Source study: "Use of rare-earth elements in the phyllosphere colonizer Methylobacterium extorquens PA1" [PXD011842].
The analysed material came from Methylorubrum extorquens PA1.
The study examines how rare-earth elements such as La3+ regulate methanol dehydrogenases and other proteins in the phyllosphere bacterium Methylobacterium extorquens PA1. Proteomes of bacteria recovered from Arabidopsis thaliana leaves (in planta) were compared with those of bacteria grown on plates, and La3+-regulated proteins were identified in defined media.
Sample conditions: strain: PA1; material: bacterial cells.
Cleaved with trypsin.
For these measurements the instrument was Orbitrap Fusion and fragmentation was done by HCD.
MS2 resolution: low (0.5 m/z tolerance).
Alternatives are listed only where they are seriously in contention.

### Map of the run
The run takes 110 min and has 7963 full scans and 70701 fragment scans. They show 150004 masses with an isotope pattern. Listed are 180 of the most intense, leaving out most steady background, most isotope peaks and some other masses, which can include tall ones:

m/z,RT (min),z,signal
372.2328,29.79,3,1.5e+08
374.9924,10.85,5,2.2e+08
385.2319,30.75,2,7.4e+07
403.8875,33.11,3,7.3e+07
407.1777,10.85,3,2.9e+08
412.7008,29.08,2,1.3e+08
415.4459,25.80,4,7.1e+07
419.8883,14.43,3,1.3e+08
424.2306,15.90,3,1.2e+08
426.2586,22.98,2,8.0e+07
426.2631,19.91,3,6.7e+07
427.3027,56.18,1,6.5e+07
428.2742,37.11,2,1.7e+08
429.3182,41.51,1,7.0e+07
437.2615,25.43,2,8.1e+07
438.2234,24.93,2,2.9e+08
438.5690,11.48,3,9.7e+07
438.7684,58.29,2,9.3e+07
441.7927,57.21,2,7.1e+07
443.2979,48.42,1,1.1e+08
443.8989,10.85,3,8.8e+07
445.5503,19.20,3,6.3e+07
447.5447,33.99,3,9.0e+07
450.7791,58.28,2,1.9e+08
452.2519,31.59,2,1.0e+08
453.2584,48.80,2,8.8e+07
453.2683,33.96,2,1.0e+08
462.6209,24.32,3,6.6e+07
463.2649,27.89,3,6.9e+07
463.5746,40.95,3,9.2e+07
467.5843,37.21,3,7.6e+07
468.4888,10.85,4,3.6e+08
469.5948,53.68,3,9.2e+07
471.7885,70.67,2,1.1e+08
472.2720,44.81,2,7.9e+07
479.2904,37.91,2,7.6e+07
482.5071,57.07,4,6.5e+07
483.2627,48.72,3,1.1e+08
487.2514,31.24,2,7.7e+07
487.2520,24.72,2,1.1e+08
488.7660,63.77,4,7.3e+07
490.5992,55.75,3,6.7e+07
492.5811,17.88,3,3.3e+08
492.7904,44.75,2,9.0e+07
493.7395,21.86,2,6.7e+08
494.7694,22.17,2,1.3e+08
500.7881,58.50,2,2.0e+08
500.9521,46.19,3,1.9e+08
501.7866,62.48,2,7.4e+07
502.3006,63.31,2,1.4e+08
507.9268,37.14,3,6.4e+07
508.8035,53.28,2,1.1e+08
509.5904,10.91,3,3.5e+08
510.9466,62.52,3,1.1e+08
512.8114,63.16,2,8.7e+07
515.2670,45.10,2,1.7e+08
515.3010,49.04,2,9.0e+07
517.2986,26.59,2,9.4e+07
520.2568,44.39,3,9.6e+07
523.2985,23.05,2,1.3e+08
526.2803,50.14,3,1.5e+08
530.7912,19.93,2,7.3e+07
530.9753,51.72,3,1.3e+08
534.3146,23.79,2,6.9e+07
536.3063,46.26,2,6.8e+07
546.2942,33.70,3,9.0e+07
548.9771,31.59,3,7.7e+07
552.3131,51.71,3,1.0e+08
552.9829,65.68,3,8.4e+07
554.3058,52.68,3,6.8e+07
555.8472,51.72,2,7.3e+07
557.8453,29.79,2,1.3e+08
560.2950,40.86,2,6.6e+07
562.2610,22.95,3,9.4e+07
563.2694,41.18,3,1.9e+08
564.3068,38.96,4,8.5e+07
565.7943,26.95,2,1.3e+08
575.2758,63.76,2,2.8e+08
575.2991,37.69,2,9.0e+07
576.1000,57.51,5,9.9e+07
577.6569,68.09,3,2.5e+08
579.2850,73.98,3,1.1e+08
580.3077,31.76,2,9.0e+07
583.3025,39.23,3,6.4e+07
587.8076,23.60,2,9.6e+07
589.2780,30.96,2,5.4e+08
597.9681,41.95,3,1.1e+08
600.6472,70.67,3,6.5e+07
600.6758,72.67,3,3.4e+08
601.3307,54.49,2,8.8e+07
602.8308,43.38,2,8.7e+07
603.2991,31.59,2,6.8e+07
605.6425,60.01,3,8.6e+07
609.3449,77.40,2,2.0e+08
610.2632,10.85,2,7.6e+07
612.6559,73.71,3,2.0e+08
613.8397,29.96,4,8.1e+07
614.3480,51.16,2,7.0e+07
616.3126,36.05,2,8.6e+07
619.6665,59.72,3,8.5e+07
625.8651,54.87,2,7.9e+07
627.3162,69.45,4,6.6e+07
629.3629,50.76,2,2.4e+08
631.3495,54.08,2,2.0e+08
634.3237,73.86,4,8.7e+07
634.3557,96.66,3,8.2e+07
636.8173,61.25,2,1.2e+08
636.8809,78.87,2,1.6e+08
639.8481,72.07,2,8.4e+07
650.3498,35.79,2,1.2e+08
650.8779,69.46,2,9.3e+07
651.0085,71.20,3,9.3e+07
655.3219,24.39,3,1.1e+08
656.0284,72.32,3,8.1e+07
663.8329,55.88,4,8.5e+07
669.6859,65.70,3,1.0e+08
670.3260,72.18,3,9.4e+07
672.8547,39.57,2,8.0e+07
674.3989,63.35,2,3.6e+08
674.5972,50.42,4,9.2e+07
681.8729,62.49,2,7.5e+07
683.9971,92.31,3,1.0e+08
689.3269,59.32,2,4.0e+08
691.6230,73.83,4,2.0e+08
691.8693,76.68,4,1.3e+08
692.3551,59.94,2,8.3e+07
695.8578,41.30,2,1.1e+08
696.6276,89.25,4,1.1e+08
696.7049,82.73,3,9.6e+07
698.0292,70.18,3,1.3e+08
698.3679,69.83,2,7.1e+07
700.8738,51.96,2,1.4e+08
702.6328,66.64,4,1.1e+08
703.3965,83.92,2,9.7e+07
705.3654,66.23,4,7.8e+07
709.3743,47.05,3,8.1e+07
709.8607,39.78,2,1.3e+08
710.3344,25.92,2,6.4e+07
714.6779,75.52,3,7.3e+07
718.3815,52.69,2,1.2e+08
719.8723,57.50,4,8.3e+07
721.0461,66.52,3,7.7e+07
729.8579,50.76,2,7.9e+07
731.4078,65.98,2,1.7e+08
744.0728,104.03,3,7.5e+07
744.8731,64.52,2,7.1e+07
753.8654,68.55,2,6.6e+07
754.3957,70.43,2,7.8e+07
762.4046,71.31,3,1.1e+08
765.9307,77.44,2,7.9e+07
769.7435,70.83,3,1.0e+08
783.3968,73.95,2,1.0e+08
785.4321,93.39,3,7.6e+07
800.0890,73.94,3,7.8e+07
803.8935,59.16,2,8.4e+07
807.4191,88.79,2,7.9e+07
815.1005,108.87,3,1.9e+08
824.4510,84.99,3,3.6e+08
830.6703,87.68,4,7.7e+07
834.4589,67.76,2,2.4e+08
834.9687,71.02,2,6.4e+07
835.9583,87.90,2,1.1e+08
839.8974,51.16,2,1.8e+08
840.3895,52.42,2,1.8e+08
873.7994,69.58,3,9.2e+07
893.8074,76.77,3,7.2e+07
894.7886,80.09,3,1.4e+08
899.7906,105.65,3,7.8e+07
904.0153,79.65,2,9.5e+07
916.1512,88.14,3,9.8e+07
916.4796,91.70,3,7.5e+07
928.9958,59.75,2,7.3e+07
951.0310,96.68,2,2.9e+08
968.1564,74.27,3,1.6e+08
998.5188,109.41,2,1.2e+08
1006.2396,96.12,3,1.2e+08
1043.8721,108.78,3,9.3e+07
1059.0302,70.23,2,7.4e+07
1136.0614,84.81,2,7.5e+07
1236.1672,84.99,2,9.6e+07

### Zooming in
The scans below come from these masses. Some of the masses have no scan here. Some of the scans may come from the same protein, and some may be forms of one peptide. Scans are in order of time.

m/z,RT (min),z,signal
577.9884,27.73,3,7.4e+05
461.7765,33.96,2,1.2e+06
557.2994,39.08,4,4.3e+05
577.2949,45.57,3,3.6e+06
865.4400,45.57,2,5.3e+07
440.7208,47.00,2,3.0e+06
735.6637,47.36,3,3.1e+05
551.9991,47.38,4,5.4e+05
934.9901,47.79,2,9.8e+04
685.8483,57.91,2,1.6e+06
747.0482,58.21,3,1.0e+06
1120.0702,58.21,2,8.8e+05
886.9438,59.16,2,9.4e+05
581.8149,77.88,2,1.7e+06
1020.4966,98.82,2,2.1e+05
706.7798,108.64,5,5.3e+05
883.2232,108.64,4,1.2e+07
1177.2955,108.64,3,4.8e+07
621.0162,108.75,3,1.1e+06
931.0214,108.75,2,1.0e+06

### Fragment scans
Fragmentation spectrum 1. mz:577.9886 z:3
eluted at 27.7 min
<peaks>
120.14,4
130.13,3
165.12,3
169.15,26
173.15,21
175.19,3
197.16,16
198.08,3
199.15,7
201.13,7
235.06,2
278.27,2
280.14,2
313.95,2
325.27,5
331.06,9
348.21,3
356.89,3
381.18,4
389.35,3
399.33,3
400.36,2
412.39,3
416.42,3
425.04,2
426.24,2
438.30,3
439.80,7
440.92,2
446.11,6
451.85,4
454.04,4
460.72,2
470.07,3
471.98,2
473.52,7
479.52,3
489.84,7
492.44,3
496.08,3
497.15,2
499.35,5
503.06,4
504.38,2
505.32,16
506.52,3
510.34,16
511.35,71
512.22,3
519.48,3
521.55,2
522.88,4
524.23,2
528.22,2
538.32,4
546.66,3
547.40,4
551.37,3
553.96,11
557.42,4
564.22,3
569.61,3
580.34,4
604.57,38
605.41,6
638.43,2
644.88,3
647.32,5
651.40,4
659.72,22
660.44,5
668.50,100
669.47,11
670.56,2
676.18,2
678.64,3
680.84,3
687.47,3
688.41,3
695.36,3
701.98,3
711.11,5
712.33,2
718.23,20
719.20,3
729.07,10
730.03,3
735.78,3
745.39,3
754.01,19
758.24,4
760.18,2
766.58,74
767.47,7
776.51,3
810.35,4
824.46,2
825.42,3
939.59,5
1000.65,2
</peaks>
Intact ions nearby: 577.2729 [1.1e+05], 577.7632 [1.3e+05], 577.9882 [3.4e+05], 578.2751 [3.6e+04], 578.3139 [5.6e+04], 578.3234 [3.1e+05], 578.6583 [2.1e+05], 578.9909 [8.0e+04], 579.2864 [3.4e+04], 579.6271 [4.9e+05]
Assigned peaks:
y1+ +R: 175.19
y5+: 511.35
y11++: 553.96
y12++ +T: 604.57
y13++ +Q: 668.50
y14++ +V: 718.23
y15++ +P: 766.58
b2+ +TV: 201.13
b8+: 810.35
a2+: 173.15
y10++ or b10-H2O++: 510.34
y13-H2O++ or y13-NH3++: 659.72
y5+ isotope: 512.22
Match: TVPVQTSPARPSAAPPR
How sure: secure
Source protein: FAD-dependent monooxygenase (KEC54_21995, A0AAX3WEY8, Methylorubrum extorquens)

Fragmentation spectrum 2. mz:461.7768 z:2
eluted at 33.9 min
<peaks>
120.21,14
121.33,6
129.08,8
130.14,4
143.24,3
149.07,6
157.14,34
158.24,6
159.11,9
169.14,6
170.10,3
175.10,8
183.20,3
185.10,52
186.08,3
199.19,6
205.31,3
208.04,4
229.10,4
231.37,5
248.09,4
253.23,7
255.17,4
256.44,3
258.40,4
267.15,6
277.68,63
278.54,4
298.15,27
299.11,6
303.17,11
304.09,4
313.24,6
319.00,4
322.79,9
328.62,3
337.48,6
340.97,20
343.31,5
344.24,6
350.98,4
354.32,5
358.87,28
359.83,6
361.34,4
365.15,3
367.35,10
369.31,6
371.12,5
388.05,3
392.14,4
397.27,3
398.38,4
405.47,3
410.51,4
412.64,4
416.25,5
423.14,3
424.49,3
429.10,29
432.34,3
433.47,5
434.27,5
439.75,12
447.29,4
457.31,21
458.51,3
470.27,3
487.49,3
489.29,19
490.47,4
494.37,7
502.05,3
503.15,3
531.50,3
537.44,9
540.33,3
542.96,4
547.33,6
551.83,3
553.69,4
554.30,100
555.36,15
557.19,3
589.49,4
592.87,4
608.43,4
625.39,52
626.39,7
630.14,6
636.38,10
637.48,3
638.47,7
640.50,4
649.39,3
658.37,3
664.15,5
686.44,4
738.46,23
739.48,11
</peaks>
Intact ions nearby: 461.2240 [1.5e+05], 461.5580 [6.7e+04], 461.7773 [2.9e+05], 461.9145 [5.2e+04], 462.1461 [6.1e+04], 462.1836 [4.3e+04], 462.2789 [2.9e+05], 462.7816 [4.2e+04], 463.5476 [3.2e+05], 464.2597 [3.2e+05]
Assigned peaks:
y1+ +R: 175.10
y4+ +PQG: 457.31
y5+ +P: 554.30
y5++: 277.68
y6+ +A: 625.39
y7+ +I: 738.46
b2+ +AL: 185.10
b3+ +I: 298.15
b4+ +A: 369.31
a2+: 157.14
y5+ isotope: 555.36
y6+ isotope: 626.39
y7+ isotope: 739.48
Match: ALIAPPQGR
How sure: secure
Source protein: Putative ATPase (TK0001_0918, A0A2N9AK34, Methylorubrum extorquens)

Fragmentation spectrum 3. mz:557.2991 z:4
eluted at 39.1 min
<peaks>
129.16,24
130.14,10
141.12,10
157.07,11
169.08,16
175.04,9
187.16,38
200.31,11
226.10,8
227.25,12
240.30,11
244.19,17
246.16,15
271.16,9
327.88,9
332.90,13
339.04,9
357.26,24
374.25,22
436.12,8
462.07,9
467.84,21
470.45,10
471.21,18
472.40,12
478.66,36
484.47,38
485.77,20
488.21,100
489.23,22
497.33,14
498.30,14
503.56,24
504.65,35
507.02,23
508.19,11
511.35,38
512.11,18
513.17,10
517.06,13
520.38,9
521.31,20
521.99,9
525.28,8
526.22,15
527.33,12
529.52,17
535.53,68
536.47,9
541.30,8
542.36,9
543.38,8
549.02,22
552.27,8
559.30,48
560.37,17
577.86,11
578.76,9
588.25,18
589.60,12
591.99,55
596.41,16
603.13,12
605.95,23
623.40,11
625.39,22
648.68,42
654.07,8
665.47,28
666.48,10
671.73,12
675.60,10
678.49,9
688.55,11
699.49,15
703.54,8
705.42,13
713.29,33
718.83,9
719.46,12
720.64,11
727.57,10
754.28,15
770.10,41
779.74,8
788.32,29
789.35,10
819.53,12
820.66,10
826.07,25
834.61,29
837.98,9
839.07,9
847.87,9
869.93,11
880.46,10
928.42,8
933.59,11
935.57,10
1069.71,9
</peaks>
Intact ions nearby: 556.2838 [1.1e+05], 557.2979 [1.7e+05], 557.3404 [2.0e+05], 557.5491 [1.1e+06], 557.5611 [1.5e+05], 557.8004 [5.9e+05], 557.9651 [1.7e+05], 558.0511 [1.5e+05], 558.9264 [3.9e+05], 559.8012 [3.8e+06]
Assigned peaks:
y1+ +R: 175.04
y2+ +A: 246.16
y3+ +Q: 374.25
y4+ +N: 488.21
y5+ +A: 559.30
b7+: 819.53
b8++ +H: 478.66
b9+ +L: 1069.71
b9++: 535.53
b10++ +I: 591.99
b11++ +L: 648.68
b12++ +E: 713.29
b13++ +N: 770.10
b14++ +E: 834.61
b15++ +A: 869.93
a2+: 187.16
y4+ isotope: 489.23
y5+ isotope: 560.37
Match: TLPDRHVHLILENEANQAR
How sure: secure
Source protein: Malto-oligosyltrehalose trehalohydrolase (TK0001_3087, A0A2N9AQW4, Methylorubrum extorquens)

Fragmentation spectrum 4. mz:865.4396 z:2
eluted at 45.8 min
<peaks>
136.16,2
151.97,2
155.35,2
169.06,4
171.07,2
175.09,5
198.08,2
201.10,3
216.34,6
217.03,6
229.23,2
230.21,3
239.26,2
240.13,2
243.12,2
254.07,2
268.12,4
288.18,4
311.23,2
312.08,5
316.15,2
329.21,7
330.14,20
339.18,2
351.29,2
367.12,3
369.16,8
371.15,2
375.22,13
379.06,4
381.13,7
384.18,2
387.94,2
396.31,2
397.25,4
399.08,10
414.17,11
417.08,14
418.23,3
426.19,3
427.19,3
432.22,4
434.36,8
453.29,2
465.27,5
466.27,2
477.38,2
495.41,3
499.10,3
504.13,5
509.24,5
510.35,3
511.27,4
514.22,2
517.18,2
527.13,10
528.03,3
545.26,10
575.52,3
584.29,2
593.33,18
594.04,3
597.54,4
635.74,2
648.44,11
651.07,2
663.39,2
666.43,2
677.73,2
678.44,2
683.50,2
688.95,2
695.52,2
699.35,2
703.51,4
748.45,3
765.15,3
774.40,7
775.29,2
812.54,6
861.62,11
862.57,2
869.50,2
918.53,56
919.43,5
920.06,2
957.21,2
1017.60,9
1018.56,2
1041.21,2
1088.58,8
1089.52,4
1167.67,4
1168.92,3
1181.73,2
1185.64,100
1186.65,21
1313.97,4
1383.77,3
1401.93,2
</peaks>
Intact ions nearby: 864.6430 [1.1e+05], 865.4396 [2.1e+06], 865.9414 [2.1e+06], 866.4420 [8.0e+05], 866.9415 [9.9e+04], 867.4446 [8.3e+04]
Assigned peaks:
y1+ +R: 175.09
y2+ +I: 288.18
y3+ +S: 375.22
y4+ +E: 504.13
y6+ +QA: 703.51
y7+ +A: 774.40
y8+ +S: 861.62
y9+ +G: 918.53
y10+ +V: 1017.60
y10++: 509.24
y11+ +A: 1088.58
y12+ +P: 1185.64
y12++: 593.33
b2+ +TD: 217.03
b3+ +L: 330.14
b4+ +S: 417.08
b5+ +Q: 545.26
b8+ +PAV: 812.54
y12-H2O+: 1167.67
y13-H2O++: 648.44
y14-NH3+: 1383.77
b3-H2O+: 312.08
b4-H2O+: 399.08
b5-H2O+: 527.13
a5+: 517.18
b4+ isotope: 418.23
b5-H2O+ isotope: 528.03
y7+ isotope: 775.29
y8+ isotope: 862.57
y9+ isotope: 919.43
y10+ isotope: 1018.56
y11+ isotope: 1089.52
y12+ isotope: 1186.65
Match: TDLSQPAVGSAQAESIR
How sure: secure
Source protein: Putative aliphatic sulfonates-binding protein (KEC54_01430, A0AAX3WFX3, Methylorubrum extorquens)

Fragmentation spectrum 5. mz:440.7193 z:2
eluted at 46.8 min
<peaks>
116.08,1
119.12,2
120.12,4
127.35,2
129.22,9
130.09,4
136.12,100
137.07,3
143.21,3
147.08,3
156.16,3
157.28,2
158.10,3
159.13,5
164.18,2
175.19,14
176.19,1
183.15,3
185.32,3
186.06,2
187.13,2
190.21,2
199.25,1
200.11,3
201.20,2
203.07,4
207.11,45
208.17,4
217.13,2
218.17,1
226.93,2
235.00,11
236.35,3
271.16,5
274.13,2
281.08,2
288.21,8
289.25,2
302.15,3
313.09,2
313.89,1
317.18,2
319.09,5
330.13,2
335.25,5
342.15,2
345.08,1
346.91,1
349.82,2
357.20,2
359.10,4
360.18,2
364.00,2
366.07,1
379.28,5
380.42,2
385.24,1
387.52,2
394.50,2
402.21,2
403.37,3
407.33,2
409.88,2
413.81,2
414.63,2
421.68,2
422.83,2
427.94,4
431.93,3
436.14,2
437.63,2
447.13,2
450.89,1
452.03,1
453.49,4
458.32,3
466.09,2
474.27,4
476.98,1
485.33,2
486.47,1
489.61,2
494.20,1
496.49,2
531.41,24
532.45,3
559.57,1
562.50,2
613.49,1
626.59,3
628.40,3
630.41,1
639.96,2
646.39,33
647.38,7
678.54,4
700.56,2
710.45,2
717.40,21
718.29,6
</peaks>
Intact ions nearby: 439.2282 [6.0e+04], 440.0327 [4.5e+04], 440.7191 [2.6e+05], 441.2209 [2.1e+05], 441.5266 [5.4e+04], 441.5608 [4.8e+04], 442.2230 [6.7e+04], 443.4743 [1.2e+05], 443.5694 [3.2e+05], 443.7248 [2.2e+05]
Assigned peaks:
y1+ +R: 175.19
y2+ +L: 288.21
y3+ +W: 474.27
y4+ +G: 531.41
y5+ +D: 646.39
y6+ +A: 717.40
b2+ +YA: 235.00
y1-NH3+: 158.10
y2-NH3+: 271.16
y5-H2O+: 628.40
a2+: 207.11
immonium W: 159.13
y4+ isotope: 532.45
y5+ isotope: 647.38
y6+ isotope: 718.29
Match: YADGWLR
How sure: secure
Source protein: Malto-oligosyltrehalose trehalohydrolase (TK0001_3087, A0A2N9AQW4, Methylorubrum extorquens)

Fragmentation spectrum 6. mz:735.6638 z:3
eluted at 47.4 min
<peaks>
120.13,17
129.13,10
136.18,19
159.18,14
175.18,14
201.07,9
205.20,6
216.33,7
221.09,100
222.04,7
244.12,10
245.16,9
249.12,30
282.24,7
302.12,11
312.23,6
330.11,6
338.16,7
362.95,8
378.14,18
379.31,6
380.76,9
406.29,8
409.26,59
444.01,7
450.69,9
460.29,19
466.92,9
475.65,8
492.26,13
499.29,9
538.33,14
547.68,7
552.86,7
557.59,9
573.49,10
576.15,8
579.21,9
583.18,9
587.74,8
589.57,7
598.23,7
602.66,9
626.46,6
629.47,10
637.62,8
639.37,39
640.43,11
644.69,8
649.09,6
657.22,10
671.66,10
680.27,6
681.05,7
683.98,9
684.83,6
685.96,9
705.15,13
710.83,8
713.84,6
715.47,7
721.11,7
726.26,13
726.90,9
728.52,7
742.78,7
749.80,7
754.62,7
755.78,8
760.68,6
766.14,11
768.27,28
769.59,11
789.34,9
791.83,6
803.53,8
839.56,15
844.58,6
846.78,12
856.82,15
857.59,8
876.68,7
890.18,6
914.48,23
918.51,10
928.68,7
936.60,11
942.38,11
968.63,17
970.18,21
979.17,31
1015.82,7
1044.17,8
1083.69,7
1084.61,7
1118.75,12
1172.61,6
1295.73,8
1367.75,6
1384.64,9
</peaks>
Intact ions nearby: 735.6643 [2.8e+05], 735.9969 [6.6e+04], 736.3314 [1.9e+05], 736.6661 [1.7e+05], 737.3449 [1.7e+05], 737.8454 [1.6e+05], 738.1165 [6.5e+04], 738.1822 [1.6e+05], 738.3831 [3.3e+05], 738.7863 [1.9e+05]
Assigned peaks:
y1+ +R: 175.18
y2+ +H: 312.23
y3+ +P: 409.26
y3++: 205.20
y4+ +E: 538.33
y5+ +T: 639.37
y6+ +E: 768.27
y7+ +A: 839.56
y8+ +E: 968.63
y11+ +DWD: 1384.64
y14++ +SKI: 856.82
y15++ +D: 914.48
y16++ +E: 979.17
b2+ +TF: 249.12
b3+ +E: 378.14
b8+: 936.60
b7-H2O+: 803.53
b8-H2O+: 918.51
b9-H2O++: 552.86
a2+: 221.09
b11++ or y11-H2O++: 683.98
immonium F: 120.13
immonium W: 159.18
b3+ isotope: 379.31
y5+ isotope: 640.43
Match: TFEDSKIDWDEAETEPHR
How sure: secure
Source protein: Malto-oligosyltrehalose trehalohydrolase (TK0001_3087, A0A2N9AQW4, Methylorubrum extorquens)

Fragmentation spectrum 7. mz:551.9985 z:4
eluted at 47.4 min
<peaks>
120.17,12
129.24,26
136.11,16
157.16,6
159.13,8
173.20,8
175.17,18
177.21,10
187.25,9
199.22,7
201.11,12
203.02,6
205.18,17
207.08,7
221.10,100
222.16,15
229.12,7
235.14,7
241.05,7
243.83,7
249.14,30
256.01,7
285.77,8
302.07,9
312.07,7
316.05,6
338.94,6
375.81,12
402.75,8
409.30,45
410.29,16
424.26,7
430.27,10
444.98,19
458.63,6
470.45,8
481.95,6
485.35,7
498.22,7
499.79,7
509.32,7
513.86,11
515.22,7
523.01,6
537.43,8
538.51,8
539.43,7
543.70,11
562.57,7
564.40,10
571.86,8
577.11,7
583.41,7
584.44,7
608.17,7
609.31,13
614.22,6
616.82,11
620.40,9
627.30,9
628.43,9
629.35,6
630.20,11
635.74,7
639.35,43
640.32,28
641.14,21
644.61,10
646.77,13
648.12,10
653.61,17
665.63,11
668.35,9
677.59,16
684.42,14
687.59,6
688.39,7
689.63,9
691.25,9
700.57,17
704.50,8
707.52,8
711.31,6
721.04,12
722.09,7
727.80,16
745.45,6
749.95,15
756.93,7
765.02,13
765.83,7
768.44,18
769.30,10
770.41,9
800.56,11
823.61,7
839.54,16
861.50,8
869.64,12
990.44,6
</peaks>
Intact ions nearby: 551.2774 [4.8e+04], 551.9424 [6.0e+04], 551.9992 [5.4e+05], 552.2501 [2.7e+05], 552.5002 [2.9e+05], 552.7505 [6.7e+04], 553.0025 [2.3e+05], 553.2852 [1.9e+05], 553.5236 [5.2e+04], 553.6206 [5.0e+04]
Same neutral mass as scan 6, in a different charge state and at about the same time. The peaks in common include scan 6's b2+, y1+, y3+, y3++, y5+, y6+ and y7+.
Assigned peaks:
y1+ +R: 175.17
y3+ +PH: 409.30
y3++: 205.18
y5+ +TE: 639.35
y6+ +E: 768.44
y7+ +A: 839.54
b2+ +TF: 249.14
a2+: 221.10
immonium F: 120.17
immonium W: 159.13
y3+ isotope: 410.29
y6+ isotope: 769.30
Match: TFEDSKIDWDEAETEPHR
How sure: secure
Source protein: Malto-oligosyltrehalose trehalohydrolase (TK0001_3087, A0A2N9AQW4, Methylorubrum extorquens)

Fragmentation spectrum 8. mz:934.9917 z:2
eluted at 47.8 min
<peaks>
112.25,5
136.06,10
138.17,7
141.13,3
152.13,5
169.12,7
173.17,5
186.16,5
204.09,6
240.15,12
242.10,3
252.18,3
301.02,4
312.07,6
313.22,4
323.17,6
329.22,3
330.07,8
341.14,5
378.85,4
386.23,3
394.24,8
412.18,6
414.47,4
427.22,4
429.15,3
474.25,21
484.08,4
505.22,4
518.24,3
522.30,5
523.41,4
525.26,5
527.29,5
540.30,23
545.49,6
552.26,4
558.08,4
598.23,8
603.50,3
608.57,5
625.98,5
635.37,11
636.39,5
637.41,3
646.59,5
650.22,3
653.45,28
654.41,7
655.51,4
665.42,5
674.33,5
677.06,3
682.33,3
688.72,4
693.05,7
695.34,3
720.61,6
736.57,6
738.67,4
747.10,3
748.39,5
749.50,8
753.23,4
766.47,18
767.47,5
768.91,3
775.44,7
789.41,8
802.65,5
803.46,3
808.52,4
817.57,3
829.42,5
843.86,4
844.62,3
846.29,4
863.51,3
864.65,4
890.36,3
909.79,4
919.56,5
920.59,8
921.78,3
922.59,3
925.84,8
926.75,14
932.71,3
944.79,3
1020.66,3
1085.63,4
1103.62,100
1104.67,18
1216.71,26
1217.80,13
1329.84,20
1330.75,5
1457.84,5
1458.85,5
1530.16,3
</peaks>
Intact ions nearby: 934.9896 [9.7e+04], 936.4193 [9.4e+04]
Assigned peaks:
y4+: 474.25
y9+: 919.56
y11+ +PS: 1103.62
y11++: 552.26
y12+ +L: 1216.71
y13+ +I: 1329.84
y13++: 665.42
y14+ +Q: 1457.84
b2+ +PA: 169.12
b3+ +A: 240.15
b4+ +T: 341.14
b5+ +A: 412.18
b6+ +Q: 540.30
b7+ +I: 653.45
b8+ +L: 766.47
b9+ +P: 863.51
y5-H2O+: 527.29
y11-H2O+: 1085.63
b4-H2O+: 323.17
b5-H2O+: 394.24
b6-H2O+: 522.30
b7-H2O+: 635.37
b8-H2O+: 748.39
b8-NH3+: 749.50
a2+: 141.13
b7+ isotope: 654.41
b8+ isotope: 767.47
y11+ isotope: 1104.67
y12+ isotope: 1217.80
y13+ isotope: 1330.75
y14+ isotope: 1458.85
Match: PAATAQILPSSSEAAPTTR
How sure: secure
Source protein: Putative transcriptional regulator, TetR family (Modular protein) (TK0001_4486, A0A2N9AUY7, Methylorubrum extorquens)

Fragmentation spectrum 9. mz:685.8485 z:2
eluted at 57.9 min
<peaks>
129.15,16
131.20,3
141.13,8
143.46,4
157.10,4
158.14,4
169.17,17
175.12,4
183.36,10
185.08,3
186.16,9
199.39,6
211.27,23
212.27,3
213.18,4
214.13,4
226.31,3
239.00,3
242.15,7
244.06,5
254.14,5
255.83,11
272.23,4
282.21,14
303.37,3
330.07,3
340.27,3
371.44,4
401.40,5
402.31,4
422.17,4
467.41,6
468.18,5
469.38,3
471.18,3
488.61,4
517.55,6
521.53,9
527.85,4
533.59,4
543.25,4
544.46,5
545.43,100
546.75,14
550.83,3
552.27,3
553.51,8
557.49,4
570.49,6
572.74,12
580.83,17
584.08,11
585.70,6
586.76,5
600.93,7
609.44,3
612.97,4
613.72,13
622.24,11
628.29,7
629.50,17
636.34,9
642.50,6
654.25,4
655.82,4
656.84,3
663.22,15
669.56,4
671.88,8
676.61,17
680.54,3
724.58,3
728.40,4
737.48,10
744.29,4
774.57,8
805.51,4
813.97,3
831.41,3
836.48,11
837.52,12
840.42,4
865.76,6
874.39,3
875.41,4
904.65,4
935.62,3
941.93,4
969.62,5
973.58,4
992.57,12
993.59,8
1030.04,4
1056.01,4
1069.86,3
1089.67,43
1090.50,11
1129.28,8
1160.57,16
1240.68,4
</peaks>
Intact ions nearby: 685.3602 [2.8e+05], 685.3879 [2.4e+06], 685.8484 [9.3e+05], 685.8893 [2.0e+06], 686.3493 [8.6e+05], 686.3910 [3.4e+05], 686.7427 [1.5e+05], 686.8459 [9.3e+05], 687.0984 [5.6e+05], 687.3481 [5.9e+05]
Assigned peaks:
y1+ +R: 175.12
y4+ +C[Carbamidomethyl]TW: 622.24
y5+ +D: 737.48
y6+ +V: 836.48
y7+ +V: 935.62
y8+ +G: 992.57
y9+ +P: 1089.67
y9++: 545.43
y10+ +A: 1160.57
y10++: 580.83
y11++ +P: 629.50
b2+ +IP: 211.27
b3+ +A: 282.21
y11-NH3+: 1240.68
b6-H2O+: 517.55
a2+: 183.36
y8+ isotope: 993.59
y9+ isotope: 1090.50
Match: IPAPGVVDC[Carbamidomethyl]TWR
How sure: secure
Source protein: Malto-oligosyltrehalose trehalohydrolase (TK0001_3087, A0A2N9AQW4, Methylorubrum extorquens)

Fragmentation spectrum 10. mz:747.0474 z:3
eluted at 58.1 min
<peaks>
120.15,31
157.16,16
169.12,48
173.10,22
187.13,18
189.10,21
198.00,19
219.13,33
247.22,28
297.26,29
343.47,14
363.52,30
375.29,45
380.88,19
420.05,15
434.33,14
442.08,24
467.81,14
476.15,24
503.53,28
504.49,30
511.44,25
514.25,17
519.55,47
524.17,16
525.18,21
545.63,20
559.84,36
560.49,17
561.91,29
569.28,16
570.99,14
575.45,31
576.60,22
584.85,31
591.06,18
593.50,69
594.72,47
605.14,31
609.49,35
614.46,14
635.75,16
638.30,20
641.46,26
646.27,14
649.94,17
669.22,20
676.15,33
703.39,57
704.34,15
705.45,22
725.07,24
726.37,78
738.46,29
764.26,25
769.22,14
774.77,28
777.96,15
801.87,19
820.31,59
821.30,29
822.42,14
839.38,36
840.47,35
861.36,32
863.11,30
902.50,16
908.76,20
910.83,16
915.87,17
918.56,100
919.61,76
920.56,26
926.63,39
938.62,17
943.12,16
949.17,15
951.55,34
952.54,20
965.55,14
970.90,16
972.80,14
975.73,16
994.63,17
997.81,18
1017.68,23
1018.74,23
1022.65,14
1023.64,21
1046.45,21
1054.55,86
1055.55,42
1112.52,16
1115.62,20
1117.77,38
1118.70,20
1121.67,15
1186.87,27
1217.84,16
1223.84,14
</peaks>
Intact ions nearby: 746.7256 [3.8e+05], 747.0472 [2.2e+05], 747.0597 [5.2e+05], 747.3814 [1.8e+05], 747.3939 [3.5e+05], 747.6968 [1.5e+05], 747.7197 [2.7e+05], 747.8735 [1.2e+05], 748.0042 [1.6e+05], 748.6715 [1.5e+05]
Compared with scan 4, the neutral mass is about 509.26 Da heavier. Shared peaks include that scan's y3+, y4+, y6+, y8+, y9+, y10+ and y12++. Moved by the same mass: scan 4's b2+ to 726.37 (b6+ here), b3+ to 839.38 (b7+ here), b4+ to 926.63 (b8+ here), b5+ to 1054.55 (b9+ here).
Assigned peaks:
y3+ +SIR: 375.29
y4+ +E: 504.49
y5+ +A: 575.45
y6+ +Q: 703.39
y8+ +SA: 861.36
y9+ +G: 918.56
y10+ +V: 1017.68
y12++ +PA: 593.50
b6+: 726.37
b7+ +L: 839.38
b8+ +S: 926.63
b9+ +Q: 1054.55
b15++: 769.22
y1-H2O+: 157.16
y6+ isotope: 704.34
b9+ isotope: 1055.55
Match: [Gln->pyro-Glu]-QIERTDLSQPAVGSAQAESIR
How sure: secure
Source protein: Putative aliphatic sulfonates-binding protein (KEC54_01430, A0AAX3WFX3, Methylorubrum extorquens)

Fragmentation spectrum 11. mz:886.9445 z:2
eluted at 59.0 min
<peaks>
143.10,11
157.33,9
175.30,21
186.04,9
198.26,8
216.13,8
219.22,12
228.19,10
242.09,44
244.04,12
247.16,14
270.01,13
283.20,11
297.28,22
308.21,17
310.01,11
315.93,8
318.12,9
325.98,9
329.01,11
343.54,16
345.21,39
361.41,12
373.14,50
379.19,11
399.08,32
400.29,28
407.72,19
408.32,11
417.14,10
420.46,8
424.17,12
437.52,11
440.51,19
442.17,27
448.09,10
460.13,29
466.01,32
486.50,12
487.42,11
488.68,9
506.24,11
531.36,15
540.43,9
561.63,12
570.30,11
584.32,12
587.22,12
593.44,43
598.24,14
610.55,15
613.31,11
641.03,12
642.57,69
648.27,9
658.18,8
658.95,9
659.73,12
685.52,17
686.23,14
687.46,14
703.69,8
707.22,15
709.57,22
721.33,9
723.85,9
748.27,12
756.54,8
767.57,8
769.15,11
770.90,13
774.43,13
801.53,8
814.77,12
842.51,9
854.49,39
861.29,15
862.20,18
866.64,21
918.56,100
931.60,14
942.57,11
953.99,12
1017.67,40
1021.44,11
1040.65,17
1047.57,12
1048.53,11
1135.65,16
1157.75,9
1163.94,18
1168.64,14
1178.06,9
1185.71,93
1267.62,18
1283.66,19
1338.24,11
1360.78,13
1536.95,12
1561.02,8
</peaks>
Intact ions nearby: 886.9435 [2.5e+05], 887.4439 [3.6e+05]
Relative to scan 4, the neutral mass is about 43.01 Da heavier. Shared peaks include scan 4's y1+, y7+, y9+, y10+, y12+ and y12++. Shifted by that mass: that scan's b3+ to 373.14.
Assigned peaks:
y1+ +R: 175.30
y7+: 774.43
y9+ +GS: 918.56
y10+ +V: 1017.67
y12+ +PA: 1185.71
y12++: 593.44
b3+ +[Carbamyl]-TDL: 373.14
y12-NH3+: 1168.64
b2-H2O+: 242.09
b4-H2O+: 442.17
b5-H2O+: 570.30
a3+: 345.21
b4+ or y9++: 460.13
b6+ or y6-H2O+: 685.52
b7+ or y7-H2O+: 756.54
Match: [Carbamyl]-TDLSQPAVGSAQAESIR
How sure: probable
Source protein: Putative aliphatic sulfonates-binding protein (KEC54_01430, A0AAX3WFX3, Methylorubrum extorquens)

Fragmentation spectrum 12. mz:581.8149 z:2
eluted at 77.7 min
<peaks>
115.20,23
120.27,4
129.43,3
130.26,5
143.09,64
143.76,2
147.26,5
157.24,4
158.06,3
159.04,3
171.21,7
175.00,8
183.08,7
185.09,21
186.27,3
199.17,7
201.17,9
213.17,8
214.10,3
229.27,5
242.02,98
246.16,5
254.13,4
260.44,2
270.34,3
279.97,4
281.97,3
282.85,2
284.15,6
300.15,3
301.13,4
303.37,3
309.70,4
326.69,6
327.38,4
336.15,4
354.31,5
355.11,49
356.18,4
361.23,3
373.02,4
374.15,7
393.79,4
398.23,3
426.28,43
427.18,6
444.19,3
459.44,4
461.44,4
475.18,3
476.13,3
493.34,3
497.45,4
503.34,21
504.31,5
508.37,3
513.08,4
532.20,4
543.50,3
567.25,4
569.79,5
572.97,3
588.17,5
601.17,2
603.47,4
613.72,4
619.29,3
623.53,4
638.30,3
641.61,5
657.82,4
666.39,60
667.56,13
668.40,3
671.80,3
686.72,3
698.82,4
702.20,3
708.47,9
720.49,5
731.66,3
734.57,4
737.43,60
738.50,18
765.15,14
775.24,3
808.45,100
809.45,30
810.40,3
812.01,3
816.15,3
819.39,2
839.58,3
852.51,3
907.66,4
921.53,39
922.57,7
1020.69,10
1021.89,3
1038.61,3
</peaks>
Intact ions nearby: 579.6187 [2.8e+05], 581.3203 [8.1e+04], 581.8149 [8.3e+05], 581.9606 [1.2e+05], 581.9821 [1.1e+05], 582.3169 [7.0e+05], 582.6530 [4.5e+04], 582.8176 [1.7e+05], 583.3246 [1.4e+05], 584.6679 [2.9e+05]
Assigned peaks:
y1+ +R: 175.00
y2+ +A: 246.16
y3+ +Q: 374.15
y4+ +E: 503.34
y5+ +Y: 666.39
y6+ +A: 737.43
y7+ +A: 808.45
y8+ +I: 921.53
y9+ +V: 1020.69
b1+ +[Carbamyl]-V: 143.09
b2+ +V: 242.02
b3+ +I: 355.11
b4+ +A: 426.28
b5+ +A: 497.45
a1+: 115.20
b4+ isotope: 427.18
y4+ isotope: 504.31
y5+ isotope: 667.56
y6+ isotope: 738.50
y7+ isotope: 809.45
y8+ isotope: 922.57
Match: [Carbamyl]-VVIAAYEQAR
How sure: probable
Source protein: Putative aliphatic sulfonates-binding protein (KEC54_01430, A0AAX3WFX3, Methylorubrum extorquens)

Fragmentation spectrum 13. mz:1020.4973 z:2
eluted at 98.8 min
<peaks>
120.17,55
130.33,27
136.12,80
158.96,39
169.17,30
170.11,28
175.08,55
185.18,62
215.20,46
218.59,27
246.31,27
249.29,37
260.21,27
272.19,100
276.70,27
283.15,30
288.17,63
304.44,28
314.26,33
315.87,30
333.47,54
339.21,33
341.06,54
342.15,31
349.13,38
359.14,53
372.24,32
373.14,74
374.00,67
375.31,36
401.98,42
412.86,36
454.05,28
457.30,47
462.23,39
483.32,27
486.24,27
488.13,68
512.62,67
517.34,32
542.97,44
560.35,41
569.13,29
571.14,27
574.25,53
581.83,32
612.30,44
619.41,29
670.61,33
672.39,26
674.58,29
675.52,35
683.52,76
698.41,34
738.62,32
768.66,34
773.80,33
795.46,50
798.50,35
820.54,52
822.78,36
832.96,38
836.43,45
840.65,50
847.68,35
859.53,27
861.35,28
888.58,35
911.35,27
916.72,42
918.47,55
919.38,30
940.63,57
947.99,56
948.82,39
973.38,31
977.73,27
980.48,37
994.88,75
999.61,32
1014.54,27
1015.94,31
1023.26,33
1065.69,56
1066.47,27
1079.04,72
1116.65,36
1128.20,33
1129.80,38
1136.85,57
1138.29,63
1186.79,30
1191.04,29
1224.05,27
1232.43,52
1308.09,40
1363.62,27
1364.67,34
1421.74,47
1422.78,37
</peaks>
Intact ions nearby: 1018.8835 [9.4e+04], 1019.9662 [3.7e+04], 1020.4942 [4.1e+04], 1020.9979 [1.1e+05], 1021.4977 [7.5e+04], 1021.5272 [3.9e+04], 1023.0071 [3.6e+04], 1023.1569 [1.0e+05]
Assigned peaks:
y1+ +R: 175.08
y2+ +A: 246.31
y3+ +S: 333.47
y4+ +E: 462.23
y6+ +NV: 675.52
y7+ +W: 861.35
y8+ +G: 918.47
y9+ +F: 1065.69
y10+ +A: 1136.85
y10++: 569.13
y12+ +LD: 1364.67
y13+ +G: 1421.74
b6+: 619.41
y8+ isotope: 919.38
y13+ isotope: 1422.78
Match: FSAAEIGLDAFGWNVESAR
How sure: secure
Source protein: FAD-dependent monooxygenase (KEC54_21995, A0AAX3WEY8, Methylorubrum extorquens)

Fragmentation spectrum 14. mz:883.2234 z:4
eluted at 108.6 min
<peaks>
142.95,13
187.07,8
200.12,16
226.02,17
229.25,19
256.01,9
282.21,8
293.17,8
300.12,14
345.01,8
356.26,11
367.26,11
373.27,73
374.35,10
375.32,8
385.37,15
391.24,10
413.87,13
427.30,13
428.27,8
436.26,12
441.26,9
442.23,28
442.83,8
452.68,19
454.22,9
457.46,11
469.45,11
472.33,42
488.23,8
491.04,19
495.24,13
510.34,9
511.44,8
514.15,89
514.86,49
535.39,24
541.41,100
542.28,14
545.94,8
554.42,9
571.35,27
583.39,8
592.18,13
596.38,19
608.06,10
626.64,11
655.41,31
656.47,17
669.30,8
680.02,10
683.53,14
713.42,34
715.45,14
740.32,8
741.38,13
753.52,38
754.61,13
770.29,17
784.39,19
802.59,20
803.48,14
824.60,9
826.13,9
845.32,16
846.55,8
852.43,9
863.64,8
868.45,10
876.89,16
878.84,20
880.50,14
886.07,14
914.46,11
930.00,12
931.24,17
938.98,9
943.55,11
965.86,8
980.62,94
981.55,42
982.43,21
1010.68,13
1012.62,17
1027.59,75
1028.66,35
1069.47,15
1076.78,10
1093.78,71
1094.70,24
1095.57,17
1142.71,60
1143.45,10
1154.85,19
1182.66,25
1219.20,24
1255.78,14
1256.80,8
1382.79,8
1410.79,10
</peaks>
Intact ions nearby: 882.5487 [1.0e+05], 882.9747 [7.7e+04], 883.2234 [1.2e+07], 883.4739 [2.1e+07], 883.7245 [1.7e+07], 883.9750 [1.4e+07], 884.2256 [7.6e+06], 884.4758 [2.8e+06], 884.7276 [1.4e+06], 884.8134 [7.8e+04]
Assigned peaks:
y3+ +PTR: 373.27
y3++: 187.07
y5+ +PA: 541.41
y6+ +N: 655.41
y7+ +F: 802.59
y9+ +PQ: 1027.59
y10+ +D: 1142.71
y11+ +I: 1255.78
y13++ +GL: 713.42
y24++: 1219.20
b3+ +AAG: 200.12
b8+: 753.52
b9+ +A: 824.60
b11+ +GV: 980.62
b12+ +I: 1093.78
y4-NH3+: 427.30
prec-H2O++++: 878.84
y3+ isotope: 374.35
y5+ isotope: 542.28
y6+ isotope: 656.47
b8+ isotope: 754.61
b11+ isotope: 981.55
y9+ isotope: 1028.66
b12+ isotope: 1094.70
y11+ isotope: 1256.80
Match: AAGLALQQAGVIPASTDVAAAVEGLIDPQFNPAPTR
How sure: probable
Source protein: Putative aliphatic sulfonates-binding protein (KEC54_01430, A0AAX3WFX3, Methylorubrum extorquens)

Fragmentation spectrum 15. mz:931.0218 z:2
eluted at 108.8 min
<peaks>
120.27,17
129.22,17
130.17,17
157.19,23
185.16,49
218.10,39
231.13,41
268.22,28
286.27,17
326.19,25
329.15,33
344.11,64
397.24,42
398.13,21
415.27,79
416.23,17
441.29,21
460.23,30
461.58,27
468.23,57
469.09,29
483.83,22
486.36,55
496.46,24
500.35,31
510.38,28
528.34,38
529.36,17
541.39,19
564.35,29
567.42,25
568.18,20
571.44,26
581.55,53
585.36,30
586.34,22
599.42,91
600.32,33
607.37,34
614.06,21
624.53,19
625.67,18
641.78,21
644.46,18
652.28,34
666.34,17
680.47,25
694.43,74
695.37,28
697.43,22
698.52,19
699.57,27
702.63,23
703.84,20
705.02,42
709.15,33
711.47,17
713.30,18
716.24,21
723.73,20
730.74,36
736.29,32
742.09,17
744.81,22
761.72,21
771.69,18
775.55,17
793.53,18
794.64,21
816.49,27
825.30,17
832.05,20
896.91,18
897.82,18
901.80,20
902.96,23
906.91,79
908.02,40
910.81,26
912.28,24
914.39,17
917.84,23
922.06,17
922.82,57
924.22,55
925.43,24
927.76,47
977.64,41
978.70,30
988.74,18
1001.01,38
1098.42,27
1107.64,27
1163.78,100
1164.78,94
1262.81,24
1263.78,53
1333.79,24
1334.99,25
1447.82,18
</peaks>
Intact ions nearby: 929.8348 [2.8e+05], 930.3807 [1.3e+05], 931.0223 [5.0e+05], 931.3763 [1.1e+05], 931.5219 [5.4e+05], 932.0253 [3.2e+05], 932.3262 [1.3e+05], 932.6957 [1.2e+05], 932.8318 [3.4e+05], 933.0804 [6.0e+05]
Assigned peaks:
y2+ +AK: 218.10
y4+ +LE: 460.23
y5+ +F: 607.37
y6+ +S: 694.43
y7+ +V: 793.53
y9+ +AL: 977.64
y11+ +GE: 1163.78
y12+ +V: 1262.81
y13+ +A: 1333.79
b2+ +AI: 185.16
b3+ +T: 286.27
b4+ +E: 415.27
b5+ +L: 528.34
b6+ +A: 599.42
y1-H2O+: 129.22
y1-NH3+: 130.17
b3-H2O+: 268.22
b4-H2O+: 397.24
b5-H2O+: 510.38
b7-H2O+: 680.47
a2+: 157.19
a5+: 500.35
a6+: 571.44
prec-H2O++: 922.06
immonium F: 120.27
b4+ isotope: 416.23
b5+ isotope: 529.36
b6+ isotope: 600.32
y6+ isotope: 695.37
y9+ isotope: 978.70
y13+ isotope: 1334.99
Match: AITELAVGEALVSFLEAK
How sure: secure
Source protein: Putative ATPase (TK0001_0918, A0A2N9AK34, Methylorubrum extorquens)

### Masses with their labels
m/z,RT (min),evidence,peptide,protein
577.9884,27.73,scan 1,TVPVQTSPARPSAAPPR,FAD-dependent monooxygenase (A0AAX3WEY8)
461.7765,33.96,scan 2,ALIAPPQGR,Putative ATPase (A0A2N9AK34)
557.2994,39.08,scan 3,TLPDRHVHLILENEANQAR,Malto-oligosyltrehalose trehalohydrolase (A0A2N9AQW4)
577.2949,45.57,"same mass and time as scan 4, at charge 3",TDLSQPAVGSAQAESIR,Putative aliphatic sulfonates-binding protein (A0AAX3WFX3)
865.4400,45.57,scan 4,TDLSQPAVGSAQAESIR,Putative aliphatic sulfonates-binding protein (A0AAX3WFX3)
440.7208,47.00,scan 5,YADGWLR,Malto-oligosyltrehalose trehalohydrolase (A0A2N9AQW4)
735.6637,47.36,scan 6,TFEDSKIDWDEAETEPHR,Malto-oligosyltrehalose trehalohydrolase (A0A2N9AQW4)
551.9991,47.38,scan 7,TFEDSKIDWDEAETEPHR,Malto-oligosyltrehalose trehalohydrolase (A0A2N9AQW4)
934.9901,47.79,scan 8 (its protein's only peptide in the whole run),PAATAQILPSSSEAAPTTR,"Putative transcriptional regulator, TetR family (Modular protein) (A0A2N9AUY7) (rests on one peptide)"
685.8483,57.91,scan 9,IPAPGVVDC[Carbamidomethyl]TWR,Malto-oligosyltrehalose trehalohydrolase (A0A2N9AQW4)
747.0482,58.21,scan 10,[Gln->pyro-Glu]-QIERTDLSQPAVGSAQAESIR,Putative aliphatic sulfonates-binding protein (A0AAX3WFX3)
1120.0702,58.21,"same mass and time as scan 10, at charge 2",[Gln->pyro-Glu]-QIERTDLSQPAVGSAQAESIR,Putative aliphatic sulfonates-binding protein (A0AAX3WFX3)
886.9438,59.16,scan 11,[Carbamyl]-TDLSQPAVGSAQAESIR,Putative aliphatic sulfonates-binding protein (A0AAX3WFX3)
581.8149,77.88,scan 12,[Carbamyl]-VVIAAYEQAR,Putative aliphatic sulfonates-binding protein (A0AAX3WFX3)
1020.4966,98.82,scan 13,FSAAEIGLDAFGWNVESAR,FAD-dependent monooxygenase (A0AAX3WEY8)
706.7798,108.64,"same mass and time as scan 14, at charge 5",AAGLALQQAGVIPASTDVAAAVEGLIDPQFNPAPTR,Putative aliphatic sulfonates-binding protein (A0AAX3WFX3)
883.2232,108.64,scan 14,AAGLALQQAGVIPASTDVAAAVEGLIDPQFNPAPTR,Putative aliphatic sulfonates-binding protein (A0AAX3WFX3)
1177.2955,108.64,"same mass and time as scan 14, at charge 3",AAGLALQQAGVIPASTDVAAAVEGLIDPQFNPAPTR,Putative aliphatic sulfonates-binding protein (A0AAX3WFX3)
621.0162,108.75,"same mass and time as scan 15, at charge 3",AITELAVGEALVSFLEAK,Putative ATPase (A0A2N9AK34)
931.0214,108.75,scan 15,AITELAVGEALVSFLEAK,Putative ATPase (A0A2N9AK34)

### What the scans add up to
- Scans 1 and 13: 2 peptides of FAD-dependent monooxygenase (KEC54_21995, A0AAX3WEY8, Methylorubrum extorquens). These scans cover residues 2-18 and 105-123 of its 411 residues.
- Scans 2 and 15: 2 peptides of Putative ATPase (TK0001_0918, A0A2N9AK34, Methylorubrum extorquens). These scans cover residues 357-374 and 383-391 of its 521 residues.
- Scans 3, 5, 6, 7 and 9: 4 peptides of Malto-oligosyltrehalose trehalohydrolase (TK0001_3087, A0A2N9AQW4, Methylorubrum extorquens). These scans cover residues 287-305, 489-506 and 538-556 of its 601 residues.
- Scans 4, 10, 11, 12 and 14: 4 peptides of Putative aliphatic sulfonates-binding protein (KEC54_01430, A0AAX3WFX3, Methylorubrum extorquens). These scans cover residues 231-240 and 268-324 of its 324 residues.